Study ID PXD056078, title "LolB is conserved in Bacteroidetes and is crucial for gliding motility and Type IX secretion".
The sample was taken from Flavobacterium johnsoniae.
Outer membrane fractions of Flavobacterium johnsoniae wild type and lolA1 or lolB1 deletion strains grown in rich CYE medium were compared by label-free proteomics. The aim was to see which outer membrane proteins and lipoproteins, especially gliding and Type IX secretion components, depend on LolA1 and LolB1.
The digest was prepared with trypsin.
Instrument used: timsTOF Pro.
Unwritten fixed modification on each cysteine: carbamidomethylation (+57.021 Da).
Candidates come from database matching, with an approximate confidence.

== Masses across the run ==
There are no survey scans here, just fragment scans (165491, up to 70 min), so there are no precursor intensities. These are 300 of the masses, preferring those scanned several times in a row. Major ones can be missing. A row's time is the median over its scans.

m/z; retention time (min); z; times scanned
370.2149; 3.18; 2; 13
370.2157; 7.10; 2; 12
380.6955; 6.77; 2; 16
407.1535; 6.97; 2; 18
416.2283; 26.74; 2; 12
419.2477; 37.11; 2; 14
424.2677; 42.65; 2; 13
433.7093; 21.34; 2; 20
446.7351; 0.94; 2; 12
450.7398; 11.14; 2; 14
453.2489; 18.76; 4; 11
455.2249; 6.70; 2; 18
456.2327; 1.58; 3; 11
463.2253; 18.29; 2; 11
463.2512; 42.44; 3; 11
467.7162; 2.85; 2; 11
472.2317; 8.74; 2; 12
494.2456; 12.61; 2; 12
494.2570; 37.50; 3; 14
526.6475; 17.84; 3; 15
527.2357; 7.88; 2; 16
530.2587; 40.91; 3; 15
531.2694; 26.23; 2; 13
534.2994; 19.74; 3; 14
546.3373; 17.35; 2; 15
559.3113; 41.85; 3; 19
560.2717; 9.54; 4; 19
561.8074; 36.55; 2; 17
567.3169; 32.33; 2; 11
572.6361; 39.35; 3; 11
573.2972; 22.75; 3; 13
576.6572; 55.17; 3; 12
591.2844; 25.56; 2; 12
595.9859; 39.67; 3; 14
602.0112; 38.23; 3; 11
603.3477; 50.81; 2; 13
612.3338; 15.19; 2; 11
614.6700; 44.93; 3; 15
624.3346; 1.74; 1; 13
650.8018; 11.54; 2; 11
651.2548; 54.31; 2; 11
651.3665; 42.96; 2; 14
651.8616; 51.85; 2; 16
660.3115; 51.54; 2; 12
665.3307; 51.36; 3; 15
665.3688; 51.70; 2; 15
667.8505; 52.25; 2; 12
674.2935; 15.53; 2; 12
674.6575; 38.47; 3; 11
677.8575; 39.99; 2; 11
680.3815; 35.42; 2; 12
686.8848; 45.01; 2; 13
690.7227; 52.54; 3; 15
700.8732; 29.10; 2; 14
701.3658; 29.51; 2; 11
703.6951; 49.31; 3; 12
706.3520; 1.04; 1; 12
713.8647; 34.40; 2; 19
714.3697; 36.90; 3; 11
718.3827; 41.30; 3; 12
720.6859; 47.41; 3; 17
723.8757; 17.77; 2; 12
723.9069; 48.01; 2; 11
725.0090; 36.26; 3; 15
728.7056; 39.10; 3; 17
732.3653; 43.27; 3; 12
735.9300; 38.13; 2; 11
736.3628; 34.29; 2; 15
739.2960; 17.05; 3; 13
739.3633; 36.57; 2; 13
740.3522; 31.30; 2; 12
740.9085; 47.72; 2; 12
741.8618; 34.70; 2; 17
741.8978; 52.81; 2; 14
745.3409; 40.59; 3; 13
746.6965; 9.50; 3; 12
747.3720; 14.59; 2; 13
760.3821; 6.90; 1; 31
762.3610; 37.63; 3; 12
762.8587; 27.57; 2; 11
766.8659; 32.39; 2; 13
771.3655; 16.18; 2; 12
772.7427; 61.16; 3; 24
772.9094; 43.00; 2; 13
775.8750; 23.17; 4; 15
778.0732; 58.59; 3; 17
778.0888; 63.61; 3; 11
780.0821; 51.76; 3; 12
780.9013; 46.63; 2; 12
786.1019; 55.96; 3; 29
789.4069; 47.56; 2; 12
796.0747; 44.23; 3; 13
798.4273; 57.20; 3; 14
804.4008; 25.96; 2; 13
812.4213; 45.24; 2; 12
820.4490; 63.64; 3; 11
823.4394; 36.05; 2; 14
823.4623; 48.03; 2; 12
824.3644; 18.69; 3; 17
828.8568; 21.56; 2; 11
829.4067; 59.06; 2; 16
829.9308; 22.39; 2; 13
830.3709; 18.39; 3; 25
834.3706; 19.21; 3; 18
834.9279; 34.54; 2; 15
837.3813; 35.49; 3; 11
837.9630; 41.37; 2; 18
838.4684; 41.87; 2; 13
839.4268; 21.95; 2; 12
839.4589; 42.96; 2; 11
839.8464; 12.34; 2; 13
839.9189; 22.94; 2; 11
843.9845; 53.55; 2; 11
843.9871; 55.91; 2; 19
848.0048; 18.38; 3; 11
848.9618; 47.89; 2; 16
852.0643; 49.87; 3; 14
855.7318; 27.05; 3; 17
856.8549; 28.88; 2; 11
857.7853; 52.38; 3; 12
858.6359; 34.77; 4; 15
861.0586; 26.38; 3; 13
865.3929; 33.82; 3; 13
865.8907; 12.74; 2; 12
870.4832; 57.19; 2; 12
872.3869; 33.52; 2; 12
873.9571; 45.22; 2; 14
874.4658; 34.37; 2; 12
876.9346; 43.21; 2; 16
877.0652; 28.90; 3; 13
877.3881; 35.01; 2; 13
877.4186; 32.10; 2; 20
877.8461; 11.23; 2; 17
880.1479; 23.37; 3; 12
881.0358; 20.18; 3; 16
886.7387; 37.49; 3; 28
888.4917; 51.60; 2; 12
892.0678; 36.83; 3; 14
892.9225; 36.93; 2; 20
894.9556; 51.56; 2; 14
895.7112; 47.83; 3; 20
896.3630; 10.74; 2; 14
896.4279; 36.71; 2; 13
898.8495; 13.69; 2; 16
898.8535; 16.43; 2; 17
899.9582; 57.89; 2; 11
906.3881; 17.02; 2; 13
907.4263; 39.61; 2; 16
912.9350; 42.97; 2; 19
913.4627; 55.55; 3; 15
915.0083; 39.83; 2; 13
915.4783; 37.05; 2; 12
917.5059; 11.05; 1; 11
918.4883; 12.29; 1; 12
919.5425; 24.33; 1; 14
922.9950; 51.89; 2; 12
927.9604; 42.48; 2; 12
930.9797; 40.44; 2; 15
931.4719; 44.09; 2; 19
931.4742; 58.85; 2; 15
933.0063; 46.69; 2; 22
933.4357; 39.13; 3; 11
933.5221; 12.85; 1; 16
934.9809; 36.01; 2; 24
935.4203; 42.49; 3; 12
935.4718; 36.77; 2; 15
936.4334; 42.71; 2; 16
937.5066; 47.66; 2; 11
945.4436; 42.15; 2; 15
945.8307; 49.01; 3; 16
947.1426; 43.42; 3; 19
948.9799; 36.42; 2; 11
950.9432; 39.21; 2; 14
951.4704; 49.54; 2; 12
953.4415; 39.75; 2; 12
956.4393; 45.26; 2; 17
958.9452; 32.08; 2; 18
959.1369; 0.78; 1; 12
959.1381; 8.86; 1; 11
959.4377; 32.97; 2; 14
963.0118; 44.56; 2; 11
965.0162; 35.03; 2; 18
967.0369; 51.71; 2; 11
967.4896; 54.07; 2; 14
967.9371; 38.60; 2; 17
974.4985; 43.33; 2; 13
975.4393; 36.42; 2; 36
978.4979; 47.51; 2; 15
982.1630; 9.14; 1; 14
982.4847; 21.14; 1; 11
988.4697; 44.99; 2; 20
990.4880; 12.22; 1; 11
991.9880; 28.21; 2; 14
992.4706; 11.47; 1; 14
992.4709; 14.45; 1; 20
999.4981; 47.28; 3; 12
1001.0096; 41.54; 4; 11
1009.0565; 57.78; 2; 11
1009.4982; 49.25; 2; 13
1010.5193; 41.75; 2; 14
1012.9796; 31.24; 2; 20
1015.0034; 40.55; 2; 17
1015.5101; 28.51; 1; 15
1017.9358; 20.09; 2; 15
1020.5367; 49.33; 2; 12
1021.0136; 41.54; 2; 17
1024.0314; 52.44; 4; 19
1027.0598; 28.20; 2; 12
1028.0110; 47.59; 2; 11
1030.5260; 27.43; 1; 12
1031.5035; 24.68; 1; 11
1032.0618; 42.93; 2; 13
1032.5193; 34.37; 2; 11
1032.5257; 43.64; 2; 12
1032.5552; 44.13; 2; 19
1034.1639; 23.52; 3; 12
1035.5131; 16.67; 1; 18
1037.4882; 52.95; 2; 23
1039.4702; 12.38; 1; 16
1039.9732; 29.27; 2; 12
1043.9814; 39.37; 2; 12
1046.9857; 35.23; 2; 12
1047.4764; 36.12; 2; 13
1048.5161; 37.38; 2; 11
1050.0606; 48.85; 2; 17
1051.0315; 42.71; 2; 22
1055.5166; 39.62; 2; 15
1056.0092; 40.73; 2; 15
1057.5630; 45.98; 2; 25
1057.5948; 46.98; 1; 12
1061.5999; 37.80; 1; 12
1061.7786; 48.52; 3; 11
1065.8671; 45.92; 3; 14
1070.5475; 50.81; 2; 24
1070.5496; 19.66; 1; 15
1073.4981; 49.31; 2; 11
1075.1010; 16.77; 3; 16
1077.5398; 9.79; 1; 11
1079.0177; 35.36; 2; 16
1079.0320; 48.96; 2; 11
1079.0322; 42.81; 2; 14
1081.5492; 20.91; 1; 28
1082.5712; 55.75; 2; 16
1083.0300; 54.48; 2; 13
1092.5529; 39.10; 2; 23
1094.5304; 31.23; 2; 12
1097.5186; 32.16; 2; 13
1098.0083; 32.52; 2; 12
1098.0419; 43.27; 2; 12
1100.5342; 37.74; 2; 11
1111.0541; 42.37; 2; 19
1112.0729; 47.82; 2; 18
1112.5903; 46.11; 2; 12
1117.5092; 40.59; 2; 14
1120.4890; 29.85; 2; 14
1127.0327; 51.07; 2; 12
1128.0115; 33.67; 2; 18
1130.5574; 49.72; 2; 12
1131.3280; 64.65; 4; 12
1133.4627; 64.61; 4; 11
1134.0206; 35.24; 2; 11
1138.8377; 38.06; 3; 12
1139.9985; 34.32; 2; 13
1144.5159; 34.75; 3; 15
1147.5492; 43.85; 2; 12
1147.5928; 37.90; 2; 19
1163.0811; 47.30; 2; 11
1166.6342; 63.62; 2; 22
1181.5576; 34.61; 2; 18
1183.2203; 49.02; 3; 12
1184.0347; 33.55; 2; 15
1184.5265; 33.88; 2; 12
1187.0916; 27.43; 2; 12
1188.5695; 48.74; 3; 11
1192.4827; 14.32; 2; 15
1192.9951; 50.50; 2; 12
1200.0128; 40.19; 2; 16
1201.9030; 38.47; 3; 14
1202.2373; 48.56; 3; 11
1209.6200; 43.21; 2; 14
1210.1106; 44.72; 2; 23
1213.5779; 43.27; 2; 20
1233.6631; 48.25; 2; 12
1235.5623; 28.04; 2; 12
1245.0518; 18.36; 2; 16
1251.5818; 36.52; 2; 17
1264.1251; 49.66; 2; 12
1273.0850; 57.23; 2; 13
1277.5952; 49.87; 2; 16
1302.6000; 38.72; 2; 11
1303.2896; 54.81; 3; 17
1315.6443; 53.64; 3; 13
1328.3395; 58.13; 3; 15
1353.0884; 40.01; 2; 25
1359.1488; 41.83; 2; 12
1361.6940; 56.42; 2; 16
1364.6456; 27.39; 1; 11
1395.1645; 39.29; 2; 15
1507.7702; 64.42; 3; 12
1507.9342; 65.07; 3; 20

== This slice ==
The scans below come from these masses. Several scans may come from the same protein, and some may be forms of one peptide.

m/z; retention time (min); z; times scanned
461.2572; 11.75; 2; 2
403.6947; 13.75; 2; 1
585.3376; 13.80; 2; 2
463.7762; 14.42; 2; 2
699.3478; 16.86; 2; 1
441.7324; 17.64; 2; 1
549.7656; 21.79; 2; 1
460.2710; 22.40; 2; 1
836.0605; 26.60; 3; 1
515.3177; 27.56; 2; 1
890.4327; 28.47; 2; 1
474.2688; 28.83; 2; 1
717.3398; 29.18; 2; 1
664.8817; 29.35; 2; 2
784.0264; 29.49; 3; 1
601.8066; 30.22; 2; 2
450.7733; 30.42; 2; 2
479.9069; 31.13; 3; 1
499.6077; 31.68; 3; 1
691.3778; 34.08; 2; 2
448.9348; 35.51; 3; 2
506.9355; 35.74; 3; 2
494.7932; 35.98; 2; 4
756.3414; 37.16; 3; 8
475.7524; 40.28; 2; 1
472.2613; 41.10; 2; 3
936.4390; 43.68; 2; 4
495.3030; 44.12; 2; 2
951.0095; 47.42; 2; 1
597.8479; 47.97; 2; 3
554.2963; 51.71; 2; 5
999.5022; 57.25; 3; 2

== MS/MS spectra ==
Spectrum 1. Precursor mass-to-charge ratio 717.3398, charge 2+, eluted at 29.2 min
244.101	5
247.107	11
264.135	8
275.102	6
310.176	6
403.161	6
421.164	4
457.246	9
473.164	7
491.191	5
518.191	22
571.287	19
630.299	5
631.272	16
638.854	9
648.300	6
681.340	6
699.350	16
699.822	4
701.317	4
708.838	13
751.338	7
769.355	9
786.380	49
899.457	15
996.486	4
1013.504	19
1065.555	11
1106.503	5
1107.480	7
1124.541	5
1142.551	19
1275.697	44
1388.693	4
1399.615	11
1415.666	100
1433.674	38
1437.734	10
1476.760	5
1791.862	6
Assigned peaks: 310.176 y2; 457.246 y3; 571.287 y4; 699.350 y5; 786.380 y6; 899.457 y7; 1013.504 y8; 1142.551 y9; 648.300 b5; 769.355 y6-17; 996.486 y8-17; 1124.541 y9-18; 275.102 b2-17; 403.161 b3-18; 518.191 b4-17; 631.272 b5-17; 1106.503 b9-18; 1107.480 b9-17; 264.135 a2; 1433.674 parent
Possible sequences:
1. QYENLSQNFYK [99%]

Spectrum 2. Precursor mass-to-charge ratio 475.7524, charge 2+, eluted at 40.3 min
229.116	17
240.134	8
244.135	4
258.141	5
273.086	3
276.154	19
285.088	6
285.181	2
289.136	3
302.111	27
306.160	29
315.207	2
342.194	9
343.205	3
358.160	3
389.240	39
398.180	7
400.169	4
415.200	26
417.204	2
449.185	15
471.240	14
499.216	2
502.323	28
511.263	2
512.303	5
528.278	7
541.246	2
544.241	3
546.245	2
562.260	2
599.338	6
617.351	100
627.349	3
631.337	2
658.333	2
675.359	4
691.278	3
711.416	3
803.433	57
Assigned peaks: 276.154 y2; 389.240 y3; 502.323 y4; 617.351 y5; 803.433 y6; 449.185 b3; 562.260 b4; 675.359 b5; 258.141 y2-18; 599.338 y5-18; 306.160 a2; 415.200 WDI internal
Possible sequences:
1. FWDIIEK [99%]

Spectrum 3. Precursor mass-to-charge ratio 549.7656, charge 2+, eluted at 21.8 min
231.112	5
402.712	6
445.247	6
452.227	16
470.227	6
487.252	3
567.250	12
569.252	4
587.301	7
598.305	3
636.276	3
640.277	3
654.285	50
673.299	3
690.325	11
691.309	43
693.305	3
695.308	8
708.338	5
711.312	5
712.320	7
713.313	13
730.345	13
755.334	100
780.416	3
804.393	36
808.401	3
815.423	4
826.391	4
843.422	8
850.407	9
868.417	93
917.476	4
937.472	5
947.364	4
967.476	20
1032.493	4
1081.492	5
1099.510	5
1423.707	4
Assigned peaks: 452.227 y4; 567.250 y5; 654.285 y6; 755.334 y7; 868.417 y8; 967.476 y9; 231.112 b2; 445.247 b4; 636.276 y6-18; 850.407 y8-18
Possible sequences:
1. MVITSDGGYR [99%]

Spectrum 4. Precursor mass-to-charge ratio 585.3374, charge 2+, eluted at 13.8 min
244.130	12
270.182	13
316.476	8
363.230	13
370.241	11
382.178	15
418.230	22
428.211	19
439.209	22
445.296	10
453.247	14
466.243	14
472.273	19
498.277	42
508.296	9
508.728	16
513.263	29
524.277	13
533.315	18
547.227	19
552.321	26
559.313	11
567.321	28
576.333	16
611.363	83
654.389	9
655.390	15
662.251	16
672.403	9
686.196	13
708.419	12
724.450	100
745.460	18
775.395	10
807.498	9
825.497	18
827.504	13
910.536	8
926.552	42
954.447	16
Assigned peaks: 498.277 y4; 611.363 y5; 724.450 y6; 825.497 y7; 926.552 y8; 244.130 b2; 559.313 b5; 672.403 b6; 382.178 y3-17; 807.498 y7-18; 428.211 b4-18; 654.389 b6-18; 576.333 parent-18^2
Possible sequences:
1. DKTTIIVSHR [99%]

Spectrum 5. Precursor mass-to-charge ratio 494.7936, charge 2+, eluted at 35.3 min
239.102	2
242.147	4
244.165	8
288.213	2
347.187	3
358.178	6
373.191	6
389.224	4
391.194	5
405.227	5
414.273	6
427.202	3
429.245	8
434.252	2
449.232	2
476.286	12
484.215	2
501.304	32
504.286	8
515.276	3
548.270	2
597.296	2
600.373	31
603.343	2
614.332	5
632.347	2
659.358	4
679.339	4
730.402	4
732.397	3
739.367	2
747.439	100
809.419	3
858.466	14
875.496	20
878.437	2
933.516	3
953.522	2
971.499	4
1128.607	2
Assigned peaks: 244.165 y2; 414.273 y4; 501.304 y5; 600.373 y6; 747.439 y7; 875.496 y8; 242.147 b2; 389.224 b3; 632.347 b6; 730.402 y7-17; 858.466 y8-17; 429.245 y8-18^2; 614.332 b6-18
Possible sequences:
1. IQFVSGLPK [99%]

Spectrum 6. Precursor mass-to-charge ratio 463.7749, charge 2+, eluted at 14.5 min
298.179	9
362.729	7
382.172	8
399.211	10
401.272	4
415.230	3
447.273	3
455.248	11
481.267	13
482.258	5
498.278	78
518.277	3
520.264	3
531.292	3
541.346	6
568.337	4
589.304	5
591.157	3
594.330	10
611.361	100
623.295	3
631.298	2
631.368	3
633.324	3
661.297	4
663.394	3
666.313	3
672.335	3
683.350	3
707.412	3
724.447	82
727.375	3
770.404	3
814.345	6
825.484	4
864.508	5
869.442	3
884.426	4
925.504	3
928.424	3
Compared with scan 4, this peptide measures about 243.12 Da lighter. The peaks in common include scan 4's y4, y5, y6 and y7.
Assigned peaks: 399.211 y3; 498.278 y4; 611.361 y5; 724.447 y6; 362.729 y6^2; 825.484 y7; 594.330 y5-17; 707.412 y6-17; 298.179 b3-18
Possible sequences:
1. TTIIVSHR [99%]

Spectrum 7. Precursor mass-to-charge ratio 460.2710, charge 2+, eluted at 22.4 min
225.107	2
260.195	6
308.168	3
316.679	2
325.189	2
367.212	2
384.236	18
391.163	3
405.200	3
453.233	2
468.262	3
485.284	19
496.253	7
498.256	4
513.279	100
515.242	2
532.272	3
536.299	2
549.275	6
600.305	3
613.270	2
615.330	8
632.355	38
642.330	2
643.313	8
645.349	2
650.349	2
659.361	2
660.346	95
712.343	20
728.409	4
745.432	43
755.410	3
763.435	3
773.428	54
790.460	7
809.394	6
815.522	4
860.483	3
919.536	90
Assigned peaks: 260.195 y2; 536.299 y4; 650.349 y5; 763.435 y6; 384.236 b3; 513.279 b4; 660.346 b5; 773.428 b6; 316.679 y5-18^2; 745.432 y6-18; 367.212 b3-17; 496.253 b4-17; 642.330 b5-18; 643.313 b5-17; 755.410 b6-18; 485.284 a4; 632.355 a5; 919.536 parent; 391.163 NEF internal
Possible sequences:
1. RLNEFLK [99%]

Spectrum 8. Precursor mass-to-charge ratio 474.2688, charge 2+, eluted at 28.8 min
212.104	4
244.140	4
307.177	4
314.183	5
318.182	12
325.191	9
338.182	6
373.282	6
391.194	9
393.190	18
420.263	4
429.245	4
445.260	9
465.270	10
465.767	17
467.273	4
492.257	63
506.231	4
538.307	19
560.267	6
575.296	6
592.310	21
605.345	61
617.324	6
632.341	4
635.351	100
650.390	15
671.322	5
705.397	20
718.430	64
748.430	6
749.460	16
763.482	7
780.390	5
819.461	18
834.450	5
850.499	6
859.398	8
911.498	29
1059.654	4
Assigned peaks: 393.190 y3; 492.257 y4; 605.345 y5; 718.430 y6; 819.461 y7; 244.140 y2-18; 212.104 b2-18; 325.191 b3-18; 465.270 parent-18^2
Possible sequences:
1. QTLIVMSR [95%]

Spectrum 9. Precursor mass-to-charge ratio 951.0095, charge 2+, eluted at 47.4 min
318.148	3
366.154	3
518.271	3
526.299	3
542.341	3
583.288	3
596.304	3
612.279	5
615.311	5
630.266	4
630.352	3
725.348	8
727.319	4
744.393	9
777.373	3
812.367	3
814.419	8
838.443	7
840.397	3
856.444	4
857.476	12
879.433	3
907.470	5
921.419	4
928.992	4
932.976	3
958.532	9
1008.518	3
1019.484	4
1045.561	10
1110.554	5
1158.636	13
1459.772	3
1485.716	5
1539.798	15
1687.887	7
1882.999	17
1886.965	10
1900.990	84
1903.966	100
Assigned peaks: 630.352 y5; 744.393 y6; 857.476 y7; 958.532 y8; 1045.561 y9; 1158.636 y10; 856.444 b8; 596.304 b6-18; 725.348 b7-18; 1900.990 parent
Possible sequences:
1. ITIDGNEISTLNLNDLR [90%]

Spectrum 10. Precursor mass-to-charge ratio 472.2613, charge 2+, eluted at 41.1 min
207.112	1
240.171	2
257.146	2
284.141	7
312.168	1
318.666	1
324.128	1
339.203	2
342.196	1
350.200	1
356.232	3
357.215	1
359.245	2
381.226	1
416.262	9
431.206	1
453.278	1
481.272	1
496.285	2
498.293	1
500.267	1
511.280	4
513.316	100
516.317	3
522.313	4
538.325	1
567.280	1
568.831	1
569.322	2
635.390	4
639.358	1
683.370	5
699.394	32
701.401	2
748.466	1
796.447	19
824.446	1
Assigned peaks: 359.245 y3; 416.262 y4; 513.316 y5; 699.394 y6; 350.200 y6^2; 796.447 y7; 431.206 b3; 496.285 y5-17; 567.280 b5-18; 284.141 PW internal; 339.203 PGIA internal
Possible sequences:
1. FPWPGIAR [99%]

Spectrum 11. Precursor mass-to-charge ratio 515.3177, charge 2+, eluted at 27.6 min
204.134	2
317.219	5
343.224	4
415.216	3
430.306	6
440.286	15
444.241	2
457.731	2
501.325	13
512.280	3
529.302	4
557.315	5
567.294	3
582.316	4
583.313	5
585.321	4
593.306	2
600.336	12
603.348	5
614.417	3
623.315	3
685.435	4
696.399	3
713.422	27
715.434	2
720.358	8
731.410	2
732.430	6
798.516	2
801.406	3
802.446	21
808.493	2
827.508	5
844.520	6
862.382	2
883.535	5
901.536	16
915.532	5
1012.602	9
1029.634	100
Assigned peaks: 204.134 y2; 317.219 y3; 430.306 y4; 614.417 y6; 844.520 y8; 901.536 y9; 529.302 b5; 600.336 b6; 713.422 b7; 883.535 b9; 512.280 b5-17; 582.316 b6-18; 583.313 b6-17; 696.399 b7-17; 808.493 b8-18; 1029.634 parent
Possible sequences:
1. KGETLAILGK [99%]
Likely also present: ILAQYPPVK (2+), giving 440.286 y4; 603.348 y5; 731.410 y6; 802.446 y7; 915.532 y8

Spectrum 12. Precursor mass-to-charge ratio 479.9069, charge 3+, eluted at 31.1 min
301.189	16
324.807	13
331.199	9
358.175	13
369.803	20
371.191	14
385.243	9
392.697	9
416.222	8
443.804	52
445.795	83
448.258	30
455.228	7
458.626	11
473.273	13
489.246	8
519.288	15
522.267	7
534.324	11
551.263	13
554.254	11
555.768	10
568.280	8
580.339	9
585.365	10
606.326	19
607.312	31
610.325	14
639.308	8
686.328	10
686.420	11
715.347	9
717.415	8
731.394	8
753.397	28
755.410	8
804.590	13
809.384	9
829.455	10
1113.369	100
Assigned peaks: 301.189 y3; 448.258 y4; 606.326 y6; 753.397 y7
Possible sequences:
1. YKETYFSAFPGK [90%]

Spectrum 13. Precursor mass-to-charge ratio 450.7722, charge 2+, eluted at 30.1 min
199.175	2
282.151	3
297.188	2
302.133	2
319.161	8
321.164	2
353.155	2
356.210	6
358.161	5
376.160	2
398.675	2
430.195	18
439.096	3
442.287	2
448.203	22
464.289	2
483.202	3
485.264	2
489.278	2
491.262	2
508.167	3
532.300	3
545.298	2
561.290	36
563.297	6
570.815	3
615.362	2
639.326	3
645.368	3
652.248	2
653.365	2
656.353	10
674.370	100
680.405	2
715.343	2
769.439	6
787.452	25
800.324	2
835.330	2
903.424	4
Assigned peaks: 319.161 y3; 448.203 y4; 561.290 y5; 674.370 y6; 787.452 y7; 302.133 y3-17; 430.195 y4-18; 769.439 y7-18; 358.161 LED internal
Possible sequences:
1. IIILEDGK [99%]

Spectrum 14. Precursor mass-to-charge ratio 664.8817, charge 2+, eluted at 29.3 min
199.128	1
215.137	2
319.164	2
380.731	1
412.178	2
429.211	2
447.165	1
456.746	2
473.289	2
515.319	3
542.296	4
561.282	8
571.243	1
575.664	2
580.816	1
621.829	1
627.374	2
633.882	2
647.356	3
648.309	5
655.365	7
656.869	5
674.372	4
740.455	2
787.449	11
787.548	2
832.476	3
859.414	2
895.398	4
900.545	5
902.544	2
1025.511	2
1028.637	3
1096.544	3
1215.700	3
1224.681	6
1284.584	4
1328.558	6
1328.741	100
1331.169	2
Compared with scan 13, this peptide measures about 428.22 Da heavier. Recurring here: scan 13's y3, y5, y6 and y7.
Assigned peaks: 319.164 y3; 561.282 y5; 674.372 y6; 787.449 y7; 900.545 y8; 1028.637 y9; 429.211 b4; 542.296 b5; 655.365 b6; 412.178 b4-17; 1328.741 parent
Possible sequences:
1. NADKIIILEDGK [90%]

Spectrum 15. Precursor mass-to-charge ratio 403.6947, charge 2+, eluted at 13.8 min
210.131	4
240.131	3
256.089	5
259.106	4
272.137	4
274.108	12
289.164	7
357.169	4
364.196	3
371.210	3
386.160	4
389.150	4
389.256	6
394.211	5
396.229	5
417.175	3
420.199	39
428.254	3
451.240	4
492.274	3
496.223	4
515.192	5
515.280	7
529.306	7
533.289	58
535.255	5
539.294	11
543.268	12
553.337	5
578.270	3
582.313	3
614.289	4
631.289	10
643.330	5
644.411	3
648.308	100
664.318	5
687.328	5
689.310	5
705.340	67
Assigned peaks: 289.164 y2; 420.199 y3; 533.289 y4; 648.308 y5; 705.340 y6; 274.108 b3; 272.137 y2-17; 515.280 y4-18; 631.289 y5-17; 687.328 y6-18; 256.089 b3-18
Possible sequences:
1. TGDLMNR [99%]

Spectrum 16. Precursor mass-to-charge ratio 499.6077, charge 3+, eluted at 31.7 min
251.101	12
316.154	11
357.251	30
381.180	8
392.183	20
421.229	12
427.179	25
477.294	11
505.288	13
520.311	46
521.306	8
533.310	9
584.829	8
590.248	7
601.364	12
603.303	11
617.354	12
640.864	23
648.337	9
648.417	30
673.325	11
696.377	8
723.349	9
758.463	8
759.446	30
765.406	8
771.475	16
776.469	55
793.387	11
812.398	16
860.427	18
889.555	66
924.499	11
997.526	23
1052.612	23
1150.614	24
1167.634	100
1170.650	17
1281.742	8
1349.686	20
Assigned peaks: 357.251 y3; 520.311 y4; 648.417 y5; 776.469 y6; 889.555 y7; 1052.612 y8; 1167.634 y9; 640.864 y10^2; 759.446 y6-17; 1150.614 y9-17; 427.179 b4-18; 590.248 b5-18; 392.183 LDY internal; 533.310 YIQK internal
Possible sequences:
1. ESLDYIQKYPLK [99%]

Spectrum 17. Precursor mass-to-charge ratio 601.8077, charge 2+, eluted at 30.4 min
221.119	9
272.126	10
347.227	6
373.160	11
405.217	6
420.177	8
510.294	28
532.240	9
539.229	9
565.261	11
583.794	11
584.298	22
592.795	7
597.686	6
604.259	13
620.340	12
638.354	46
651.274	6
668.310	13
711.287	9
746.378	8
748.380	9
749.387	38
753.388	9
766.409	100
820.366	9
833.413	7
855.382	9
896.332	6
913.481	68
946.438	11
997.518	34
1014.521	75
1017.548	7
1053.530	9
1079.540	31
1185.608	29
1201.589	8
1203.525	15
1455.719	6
Assigned peaks: 347.227 y3; 510.294 y4; 638.354 y5; 766.409 y6; 913.481 y7; 1014.521 y8; 565.261 b5; 620.340 y5-18; 749.387 y6-17; 997.518 y8-17; 272.126 b3-18; 592.795 parent-18^2
Possible sequences:
1. STTFQQYLSK [99%]

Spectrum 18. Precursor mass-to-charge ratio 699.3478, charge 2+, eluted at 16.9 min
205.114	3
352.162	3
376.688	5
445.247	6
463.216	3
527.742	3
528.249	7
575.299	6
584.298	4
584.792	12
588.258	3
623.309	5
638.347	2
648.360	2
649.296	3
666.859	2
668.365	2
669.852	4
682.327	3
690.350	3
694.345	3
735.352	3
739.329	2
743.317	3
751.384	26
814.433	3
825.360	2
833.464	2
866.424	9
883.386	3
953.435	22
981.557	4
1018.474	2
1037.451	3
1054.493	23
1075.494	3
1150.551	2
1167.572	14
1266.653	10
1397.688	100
Relative to scan 3, this peptide measures about 299.16 Da heavier. Recurring here: that scan's b4. Moved by the same mass: scan 3's y4 to 751.384 (y7 here), y5 to 866.424 (y8 here), y6 to 953.435 (y9 here), y7 to 1054.493 (y10 here), y8 to 1167.572 (y11 here).
Assigned peaks: 751.384 y7; 866.424 y8; 953.435 y9; 1054.493 y10; 527.742 y10^2; 1167.572 y11; 584.298 y11^2; 1266.653 y12; 445.247 b4; 1037.451 y10-17; 1150.551 y11-17; 690.350 parent-18^2; 1397.688 parent
Possible sequences:
1. MVITSDGGYRGNK [99%]

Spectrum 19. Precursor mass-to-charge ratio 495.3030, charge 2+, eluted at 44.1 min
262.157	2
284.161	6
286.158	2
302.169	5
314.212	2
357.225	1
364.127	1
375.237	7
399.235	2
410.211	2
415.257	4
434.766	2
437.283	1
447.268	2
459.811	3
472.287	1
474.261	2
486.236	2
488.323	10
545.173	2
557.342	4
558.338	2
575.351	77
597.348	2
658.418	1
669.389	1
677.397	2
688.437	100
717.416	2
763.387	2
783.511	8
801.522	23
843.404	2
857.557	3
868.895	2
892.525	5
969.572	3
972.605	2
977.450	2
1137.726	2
Assigned peaks: 375.237 y3; 488.323 y4; 575.351 y5; 688.437 y6; 801.522 y7; 302.169 b3; 415.257 b4; 357.225 y3-18; 557.342 y5-18; 783.511 y7-18; 284.161 b3-18
Possible sequences:
1. STILSLISR [99%]

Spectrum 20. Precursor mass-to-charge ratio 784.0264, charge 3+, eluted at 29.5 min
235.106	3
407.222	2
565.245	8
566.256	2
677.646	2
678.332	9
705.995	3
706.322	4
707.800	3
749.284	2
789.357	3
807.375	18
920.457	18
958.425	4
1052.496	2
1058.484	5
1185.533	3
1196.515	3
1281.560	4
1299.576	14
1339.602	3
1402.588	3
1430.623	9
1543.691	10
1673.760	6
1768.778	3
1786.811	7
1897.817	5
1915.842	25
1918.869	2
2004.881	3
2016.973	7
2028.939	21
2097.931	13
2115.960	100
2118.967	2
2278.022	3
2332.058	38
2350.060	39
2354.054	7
Assigned peaks: 565.245 y5; 678.332 y6; 807.375 y7; 920.457 y8; 1786.811 y15; 1915.842 y16; 958.425 y16^2; 2028.939 y17; 2115.960 y18; 1058.484 y18^2; 705.995 y18^3; 235.106 b2; 1185.533 b10; 1299.576 b11; 1430.623 b12; 1543.691 b13; 1897.817 y16-18; 2097.931 y18-18; 1281.560 b11-18; 1768.778 b15-17; 2350.060 parent
Possible sequences:
1. AYSLENQHQNNMIELSDESK [99%]

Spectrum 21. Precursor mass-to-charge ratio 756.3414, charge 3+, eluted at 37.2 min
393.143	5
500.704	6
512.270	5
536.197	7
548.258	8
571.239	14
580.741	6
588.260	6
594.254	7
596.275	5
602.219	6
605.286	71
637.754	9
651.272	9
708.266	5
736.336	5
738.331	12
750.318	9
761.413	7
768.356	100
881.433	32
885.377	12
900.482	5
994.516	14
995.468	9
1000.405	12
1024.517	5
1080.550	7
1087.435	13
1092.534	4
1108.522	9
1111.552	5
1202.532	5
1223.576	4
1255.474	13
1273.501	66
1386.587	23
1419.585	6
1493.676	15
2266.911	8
Assigned peaks: no assignments
Possible sequences: unidentified

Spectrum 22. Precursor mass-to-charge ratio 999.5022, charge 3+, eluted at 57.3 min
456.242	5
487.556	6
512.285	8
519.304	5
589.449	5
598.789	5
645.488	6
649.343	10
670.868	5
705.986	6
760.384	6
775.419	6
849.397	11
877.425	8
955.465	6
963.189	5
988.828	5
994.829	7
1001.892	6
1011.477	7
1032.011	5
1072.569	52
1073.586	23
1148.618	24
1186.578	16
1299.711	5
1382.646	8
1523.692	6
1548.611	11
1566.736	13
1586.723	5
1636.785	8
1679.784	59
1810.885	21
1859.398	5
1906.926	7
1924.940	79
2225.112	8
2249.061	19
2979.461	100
Assigned peaks: 519.304 y4; 1072.569 y9; 1299.711 y11; 1382.646 b13; 849.397 b16^2; 1810.885 b17; 1924.940 b18; 1011.477 b19^2; 1566.736 b15-18; 1679.784 b16-18; 1906.926 b18-18
Possible sequences:
1. KIAEGDFSNFGDTTTLLNPEVVEQIMK [60%]
Likely also present: AAVQAAYTTMWNSQIDVPLYIGSEEIK (3+), giving 512.285 b6; 775.419 y7; 1148.618 y10; 1523.692 b14; 1636.785 b15

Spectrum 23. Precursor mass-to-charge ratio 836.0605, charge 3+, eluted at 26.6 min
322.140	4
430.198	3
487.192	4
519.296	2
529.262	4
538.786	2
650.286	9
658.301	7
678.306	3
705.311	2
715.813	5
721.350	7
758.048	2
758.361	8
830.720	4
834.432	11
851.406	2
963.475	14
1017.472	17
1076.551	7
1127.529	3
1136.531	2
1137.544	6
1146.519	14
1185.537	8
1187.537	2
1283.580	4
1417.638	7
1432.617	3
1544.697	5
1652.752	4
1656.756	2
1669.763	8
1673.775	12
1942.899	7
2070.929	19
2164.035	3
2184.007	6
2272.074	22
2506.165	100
Compared with scan 20, this peptide measures about 156.10 Da heavier. Recurring here: that scan's b10. Moved by the same mass: scan 20's y5 to 721.350 (y6 here), y6 to 834.432 (y7 here), y7 to 963.475 (y8 here), y8 to 1076.551 (y9 here), y15 to 1942.899 (y16 here).
Assigned peaks: 519.296 y4; 721.350 y6; 834.432 y7; 963.475 y8; 1076.551 y9; 538.786 y9^2; 1942.899 y16; 2272.074 y19; 1136.531 y19^2; 322.140 b3; 678.306 b6; 1185.537 b10; 650.286 b11^2; 715.813 b12^2; 1127.529 y19-18^2; 2506.165 parent
Possible sequences:
1. AYSLENQHQNNMIELSDESKR [99%]

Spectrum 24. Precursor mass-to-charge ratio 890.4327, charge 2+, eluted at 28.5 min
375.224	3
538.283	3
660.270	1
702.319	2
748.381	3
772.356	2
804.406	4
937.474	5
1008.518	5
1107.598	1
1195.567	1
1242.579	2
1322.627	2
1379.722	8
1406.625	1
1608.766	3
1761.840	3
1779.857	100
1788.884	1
Assigned peaks: 375.224 y3; 538.283 y4; 937.474 y7; 1008.518 y8; 1107.598 y9; 1379.722 y12; 804.406 y14^2; 772.356 b8; 1242.579 b12; 1779.857 parent
Possible sequences:
1. GDIDGSQVAHVYYVEK [90%]

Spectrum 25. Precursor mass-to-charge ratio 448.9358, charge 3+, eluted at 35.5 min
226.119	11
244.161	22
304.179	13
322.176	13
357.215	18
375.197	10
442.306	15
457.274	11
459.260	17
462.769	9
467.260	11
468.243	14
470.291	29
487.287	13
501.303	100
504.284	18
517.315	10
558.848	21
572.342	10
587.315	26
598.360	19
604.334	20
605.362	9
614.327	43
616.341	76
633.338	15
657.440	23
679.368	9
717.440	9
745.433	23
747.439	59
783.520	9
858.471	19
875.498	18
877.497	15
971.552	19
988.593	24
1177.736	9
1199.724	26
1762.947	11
Compared with scan 5, this peptide measures about 356.21 Da heavier. The peaks in common include that scan's y2, y5, y7 and y8. Shifted by that mass: scan 5's b2 to 598.360 (b5 here), b3 to 745.433 (b6 here).
Assigned peaks: 244.161 y2; 501.303 y5; 747.439 y7; 875.498 y8; 988.593 y9; 558.848 y10^2; 357.215 b3; 470.291 b4; 598.360 b5; 745.433 b6; 858.471 y8-17; 971.552 y9-17; 442.306 a4; 517.315 KIQF internal
Possible sequences:
1. LDKIQFVSGLPK [99%]

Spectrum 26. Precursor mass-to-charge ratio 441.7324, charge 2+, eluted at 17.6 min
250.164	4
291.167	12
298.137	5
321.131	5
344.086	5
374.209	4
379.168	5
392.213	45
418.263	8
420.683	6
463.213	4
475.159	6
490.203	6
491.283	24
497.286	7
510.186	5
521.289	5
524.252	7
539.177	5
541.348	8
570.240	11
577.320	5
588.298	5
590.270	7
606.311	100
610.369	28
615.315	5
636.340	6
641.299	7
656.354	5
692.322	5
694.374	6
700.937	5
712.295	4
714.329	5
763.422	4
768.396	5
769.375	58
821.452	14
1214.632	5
Assigned peaks: 291.167 y3; 392.213 y4; 491.283 y5; 606.311 y6; 769.375 y7; 588.298 y6-18
Possible sequences:
1. LYDVTSGK [99%]

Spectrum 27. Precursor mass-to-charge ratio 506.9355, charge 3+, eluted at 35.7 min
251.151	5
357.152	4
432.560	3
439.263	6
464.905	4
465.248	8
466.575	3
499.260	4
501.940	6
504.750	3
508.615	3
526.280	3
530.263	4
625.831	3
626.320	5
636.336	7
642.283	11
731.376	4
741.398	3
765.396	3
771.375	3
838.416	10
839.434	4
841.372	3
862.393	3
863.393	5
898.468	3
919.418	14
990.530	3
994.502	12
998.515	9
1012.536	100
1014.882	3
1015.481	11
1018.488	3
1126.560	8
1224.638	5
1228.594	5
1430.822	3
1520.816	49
Assigned peaks: 636.336 y5; 439.263 y7^2; 251.151 b2; 642.283 b5; 499.260 b8^2; 1126.560 b9; 625.831 y10-18^2; 626.320 y10-17^2
Possible sequences:
1. HIEFDLKNEVFK [90%]

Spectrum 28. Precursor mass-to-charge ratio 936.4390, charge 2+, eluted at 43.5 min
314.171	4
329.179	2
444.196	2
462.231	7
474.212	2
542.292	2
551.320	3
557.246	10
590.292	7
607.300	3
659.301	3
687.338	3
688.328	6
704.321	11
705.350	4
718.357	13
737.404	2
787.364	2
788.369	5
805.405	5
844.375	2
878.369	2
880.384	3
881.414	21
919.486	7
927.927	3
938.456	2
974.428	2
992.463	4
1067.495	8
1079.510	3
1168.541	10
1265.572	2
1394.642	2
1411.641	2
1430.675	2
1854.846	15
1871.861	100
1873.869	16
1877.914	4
Assigned peaks: 462.231 y3; 590.292 y4; 718.357 y5; 881.414 y6; 1067.495 y7; 1168.541 y8; 844.375 y12^2; 314.171 b3; 557.246 b5; 704.321 b6; 1411.641 y10-18; 787.364 b7-18; 974.428 b8-17; 927.927 parent-17^2; 1871.861 parent
Possible sequences:
1. IAEENFTWYQQWEK [99%]
Likely also present: AVASMFGESANLQDFER (2+), giving 329.179 b4; 880.384 b9; 1079.510 y9; 1265.572 y11

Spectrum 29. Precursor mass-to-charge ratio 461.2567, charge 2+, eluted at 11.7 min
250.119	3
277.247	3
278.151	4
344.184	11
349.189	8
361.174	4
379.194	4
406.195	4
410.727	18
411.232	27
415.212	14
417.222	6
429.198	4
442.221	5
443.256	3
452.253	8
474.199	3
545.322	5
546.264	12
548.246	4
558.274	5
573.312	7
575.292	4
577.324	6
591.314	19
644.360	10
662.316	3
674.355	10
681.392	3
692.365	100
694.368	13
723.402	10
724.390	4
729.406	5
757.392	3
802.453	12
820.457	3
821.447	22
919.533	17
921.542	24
Assigned peaks: 278.151 y2; 349.189 y3; 591.314 y5; 692.365 y6; 820.457 y7; 410.727 y7^2; 644.360 b6; 573.312 y5-18; 674.355 y6-18; 802.453 y7-18; 757.392 b7-18; 379.194 b7-18^2; 452.253 parent-18^2
Possible sequences:
1. TKTEIAMK [99%]

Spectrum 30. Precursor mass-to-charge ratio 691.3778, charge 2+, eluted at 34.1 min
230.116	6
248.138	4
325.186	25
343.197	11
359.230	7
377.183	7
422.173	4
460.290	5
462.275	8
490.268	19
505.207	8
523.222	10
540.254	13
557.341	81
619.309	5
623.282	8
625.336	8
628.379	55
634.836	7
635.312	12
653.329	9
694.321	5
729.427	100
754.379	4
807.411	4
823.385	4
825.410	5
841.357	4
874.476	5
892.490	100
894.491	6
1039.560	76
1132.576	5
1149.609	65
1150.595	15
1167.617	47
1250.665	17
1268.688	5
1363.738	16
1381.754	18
Assigned peaks: 460.290 y4; 557.341 y5; 628.379 y6; 729.427 y7; 892.490 y8; 1039.560 y9; 1167.617 y10; 634.836 y11^2; 343.197 b3; 490.268 b4; 653.329 b5; 754.379 b6; 825.410 b7; 874.476 y8-18; 1149.609 y10-18; 1150.595 y10-17; 1250.665 y11-18; 325.186 b3-18; 807.411 b7-18; 462.275 a4; 625.336 a5; 1381.754 parent; 230.116 TQ internal; 377.183 TQF internal
Possible sequences:
1. ITQFYTAPTAIR [99%]

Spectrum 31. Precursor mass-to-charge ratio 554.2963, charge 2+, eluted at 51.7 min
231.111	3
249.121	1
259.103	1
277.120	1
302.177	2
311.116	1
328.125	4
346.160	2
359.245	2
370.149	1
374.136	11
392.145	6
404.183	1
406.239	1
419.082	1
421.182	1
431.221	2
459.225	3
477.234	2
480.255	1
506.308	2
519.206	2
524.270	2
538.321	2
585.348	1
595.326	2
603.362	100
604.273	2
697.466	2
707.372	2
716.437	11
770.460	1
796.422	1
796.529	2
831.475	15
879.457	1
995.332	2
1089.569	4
Assigned peaks: 359.245 y3; 506.308 y4; 603.362 y5; 716.437 y6; 831.475 y7; 277.120 b2; 392.145 b3; 374.136 b3-18; 249.121 a2
Possible sequences:
1. EFDIPFIAR [50%]
2. EFDIPFLAR [50%]

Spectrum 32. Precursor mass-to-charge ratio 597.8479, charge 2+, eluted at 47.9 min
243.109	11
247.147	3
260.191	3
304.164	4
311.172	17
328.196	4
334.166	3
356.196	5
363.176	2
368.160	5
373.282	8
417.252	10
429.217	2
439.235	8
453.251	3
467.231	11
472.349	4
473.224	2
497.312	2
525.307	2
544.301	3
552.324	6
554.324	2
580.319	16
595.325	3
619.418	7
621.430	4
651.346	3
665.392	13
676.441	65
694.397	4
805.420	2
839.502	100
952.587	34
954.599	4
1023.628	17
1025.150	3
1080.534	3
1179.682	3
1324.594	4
Assigned peaks: 373.282 y3; 472.349 y4; 619.418 y5; 676.441 y6; 839.502 y7; 952.587 y8; 1023.628 y9; 243.109 b3; 356.196 b4; 328.196 a4; 304.164 GFV internal; 368.160 YGF internal; 417.252 GFVI internal; 467.231 YGFV internal
Possible sequences:
1. GNALYGFVILK [99%]

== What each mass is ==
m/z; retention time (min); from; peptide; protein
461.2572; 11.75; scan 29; TKTEIAMK; Acetate--CoA ligase (A5FFY2)
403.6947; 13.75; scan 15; TGDLMNR; ABC transporter related (A5FHT7)
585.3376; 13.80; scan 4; DKTTIIVSHR; ABC transporter related (A5FHT7)
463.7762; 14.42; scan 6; TTIIVSHR; ABC transporter related (A5FHT7)
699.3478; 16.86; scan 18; MVITSDGGYRGNK; Acetate--CoA ligase (A5FFY2)
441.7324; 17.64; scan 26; LYDVTSGK; ABC transporter related (A5FHT7)
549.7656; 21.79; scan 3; MVITSDGGYR; Acetate--CoA ligase (A5FFY2)
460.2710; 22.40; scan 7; RLNEFLK; ABC transporter related (A5FHT7)
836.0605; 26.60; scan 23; AYSLENQHQNNMIELSDESKR; ABC transporter related (A5FHT7)
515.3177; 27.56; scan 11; KGETLAILGK; ABC transporter related (A5FHT7)
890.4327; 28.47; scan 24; GDIDGSQVAHVYYVEK; 3'-5' exonuclease (A0A1J7BUG0)
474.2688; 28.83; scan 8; QTLIVMSR; ABC transporter related (A5FHT7)
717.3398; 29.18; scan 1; QYENLSQNFYK; ABC transporter related (A5FHT7)
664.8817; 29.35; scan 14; NADKIIILEDGK; ABC transporter related (A5FHT7)
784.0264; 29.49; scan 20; AYSLENQHQNNMIELSDESK; ABC transporter related (A5FHT7)
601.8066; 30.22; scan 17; STTFQQYLSK; ABC transporter related (A5FHT7)
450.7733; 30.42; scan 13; IIILEDGK; ABC transporter related (A5FHT7)
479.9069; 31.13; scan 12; YKETYFSAFPGK; Acetate--CoA ligase (A5FFY2)
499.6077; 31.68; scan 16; ESLDYIQKYPLK; Acetate--CoA ligase (A5FFY2)
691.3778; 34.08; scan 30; ITQFYTAPTAIR; Acetate--CoA ligase (A5FFY2)
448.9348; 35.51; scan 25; LDKIQFVSGLPK; Acetate--CoA ligase (A5FFY2)
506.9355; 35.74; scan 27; HIEFDLKNEVFK; ABC transporter related (A5FHT7)
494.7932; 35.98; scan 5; IQFVSGLPK; Acetate--CoA ligase (A5FFY2)
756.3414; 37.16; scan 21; no label; -
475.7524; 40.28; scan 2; FWDIIEK; Acetate--CoA ligase (A5FFY2)
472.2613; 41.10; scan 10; FPWPGIAR; Acetate--CoA ligase (A5FFY2)
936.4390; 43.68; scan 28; IAEENFTWYQQWEK; Acetate--CoA ligase (A5FFY2)
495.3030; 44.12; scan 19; STILSLISR; ABC transporter related (A5FHT7)
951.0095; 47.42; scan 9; ITIDGNEISTLNLNDLR; ABC transporter related (A5FHT7)
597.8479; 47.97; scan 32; GNALYGFVILK; Acetate--CoA ligase (A5FFY2)
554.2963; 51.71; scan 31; EFDIPFIAR (I or L uncertain); 3'-5' exonuclease (A0A1J7BUG0)
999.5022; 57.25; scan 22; KIAEGDFSNFGDTTTLLNPEVVEQIMK (uncertain); Acetate--CoA ligase (A5FFY2), if the peptide is right

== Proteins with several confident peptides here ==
- Scans 1, 4, 6, 7, 8, 9, 11, 13, 14, 15, 17, 19, 20, 23, 26 and 27: 16 peptides of ABC transporter related (Fjoh_2200, A5FHT7). These scans cover residues 93-123, 127-133, 199-208, 225-245, 324-330, 375-384, 390-423, 535-544 and 550-561 of its 592 residues.
- Scans 2, 3, 5, 10, 12, 16, 18, 25, 28, 29, 30 and 32: 12 peptides of Acetate--CoA ligase (Fjoh_2859, A5FFY2). These scans cover residues 30-43, 170-182, 209-216, 328-334, 337-348, 353-364, 455-462, 471-482, 543-553 and 582-593 of its 636 residues. Scan 22 may belong here too.
- Scans 24 and 31: 2 peptides of 3'-5' exonuclease (BKM63_05565, A0A1J7BUG0). These scans cover residues 120-128 and 185-200 of its 237 residues.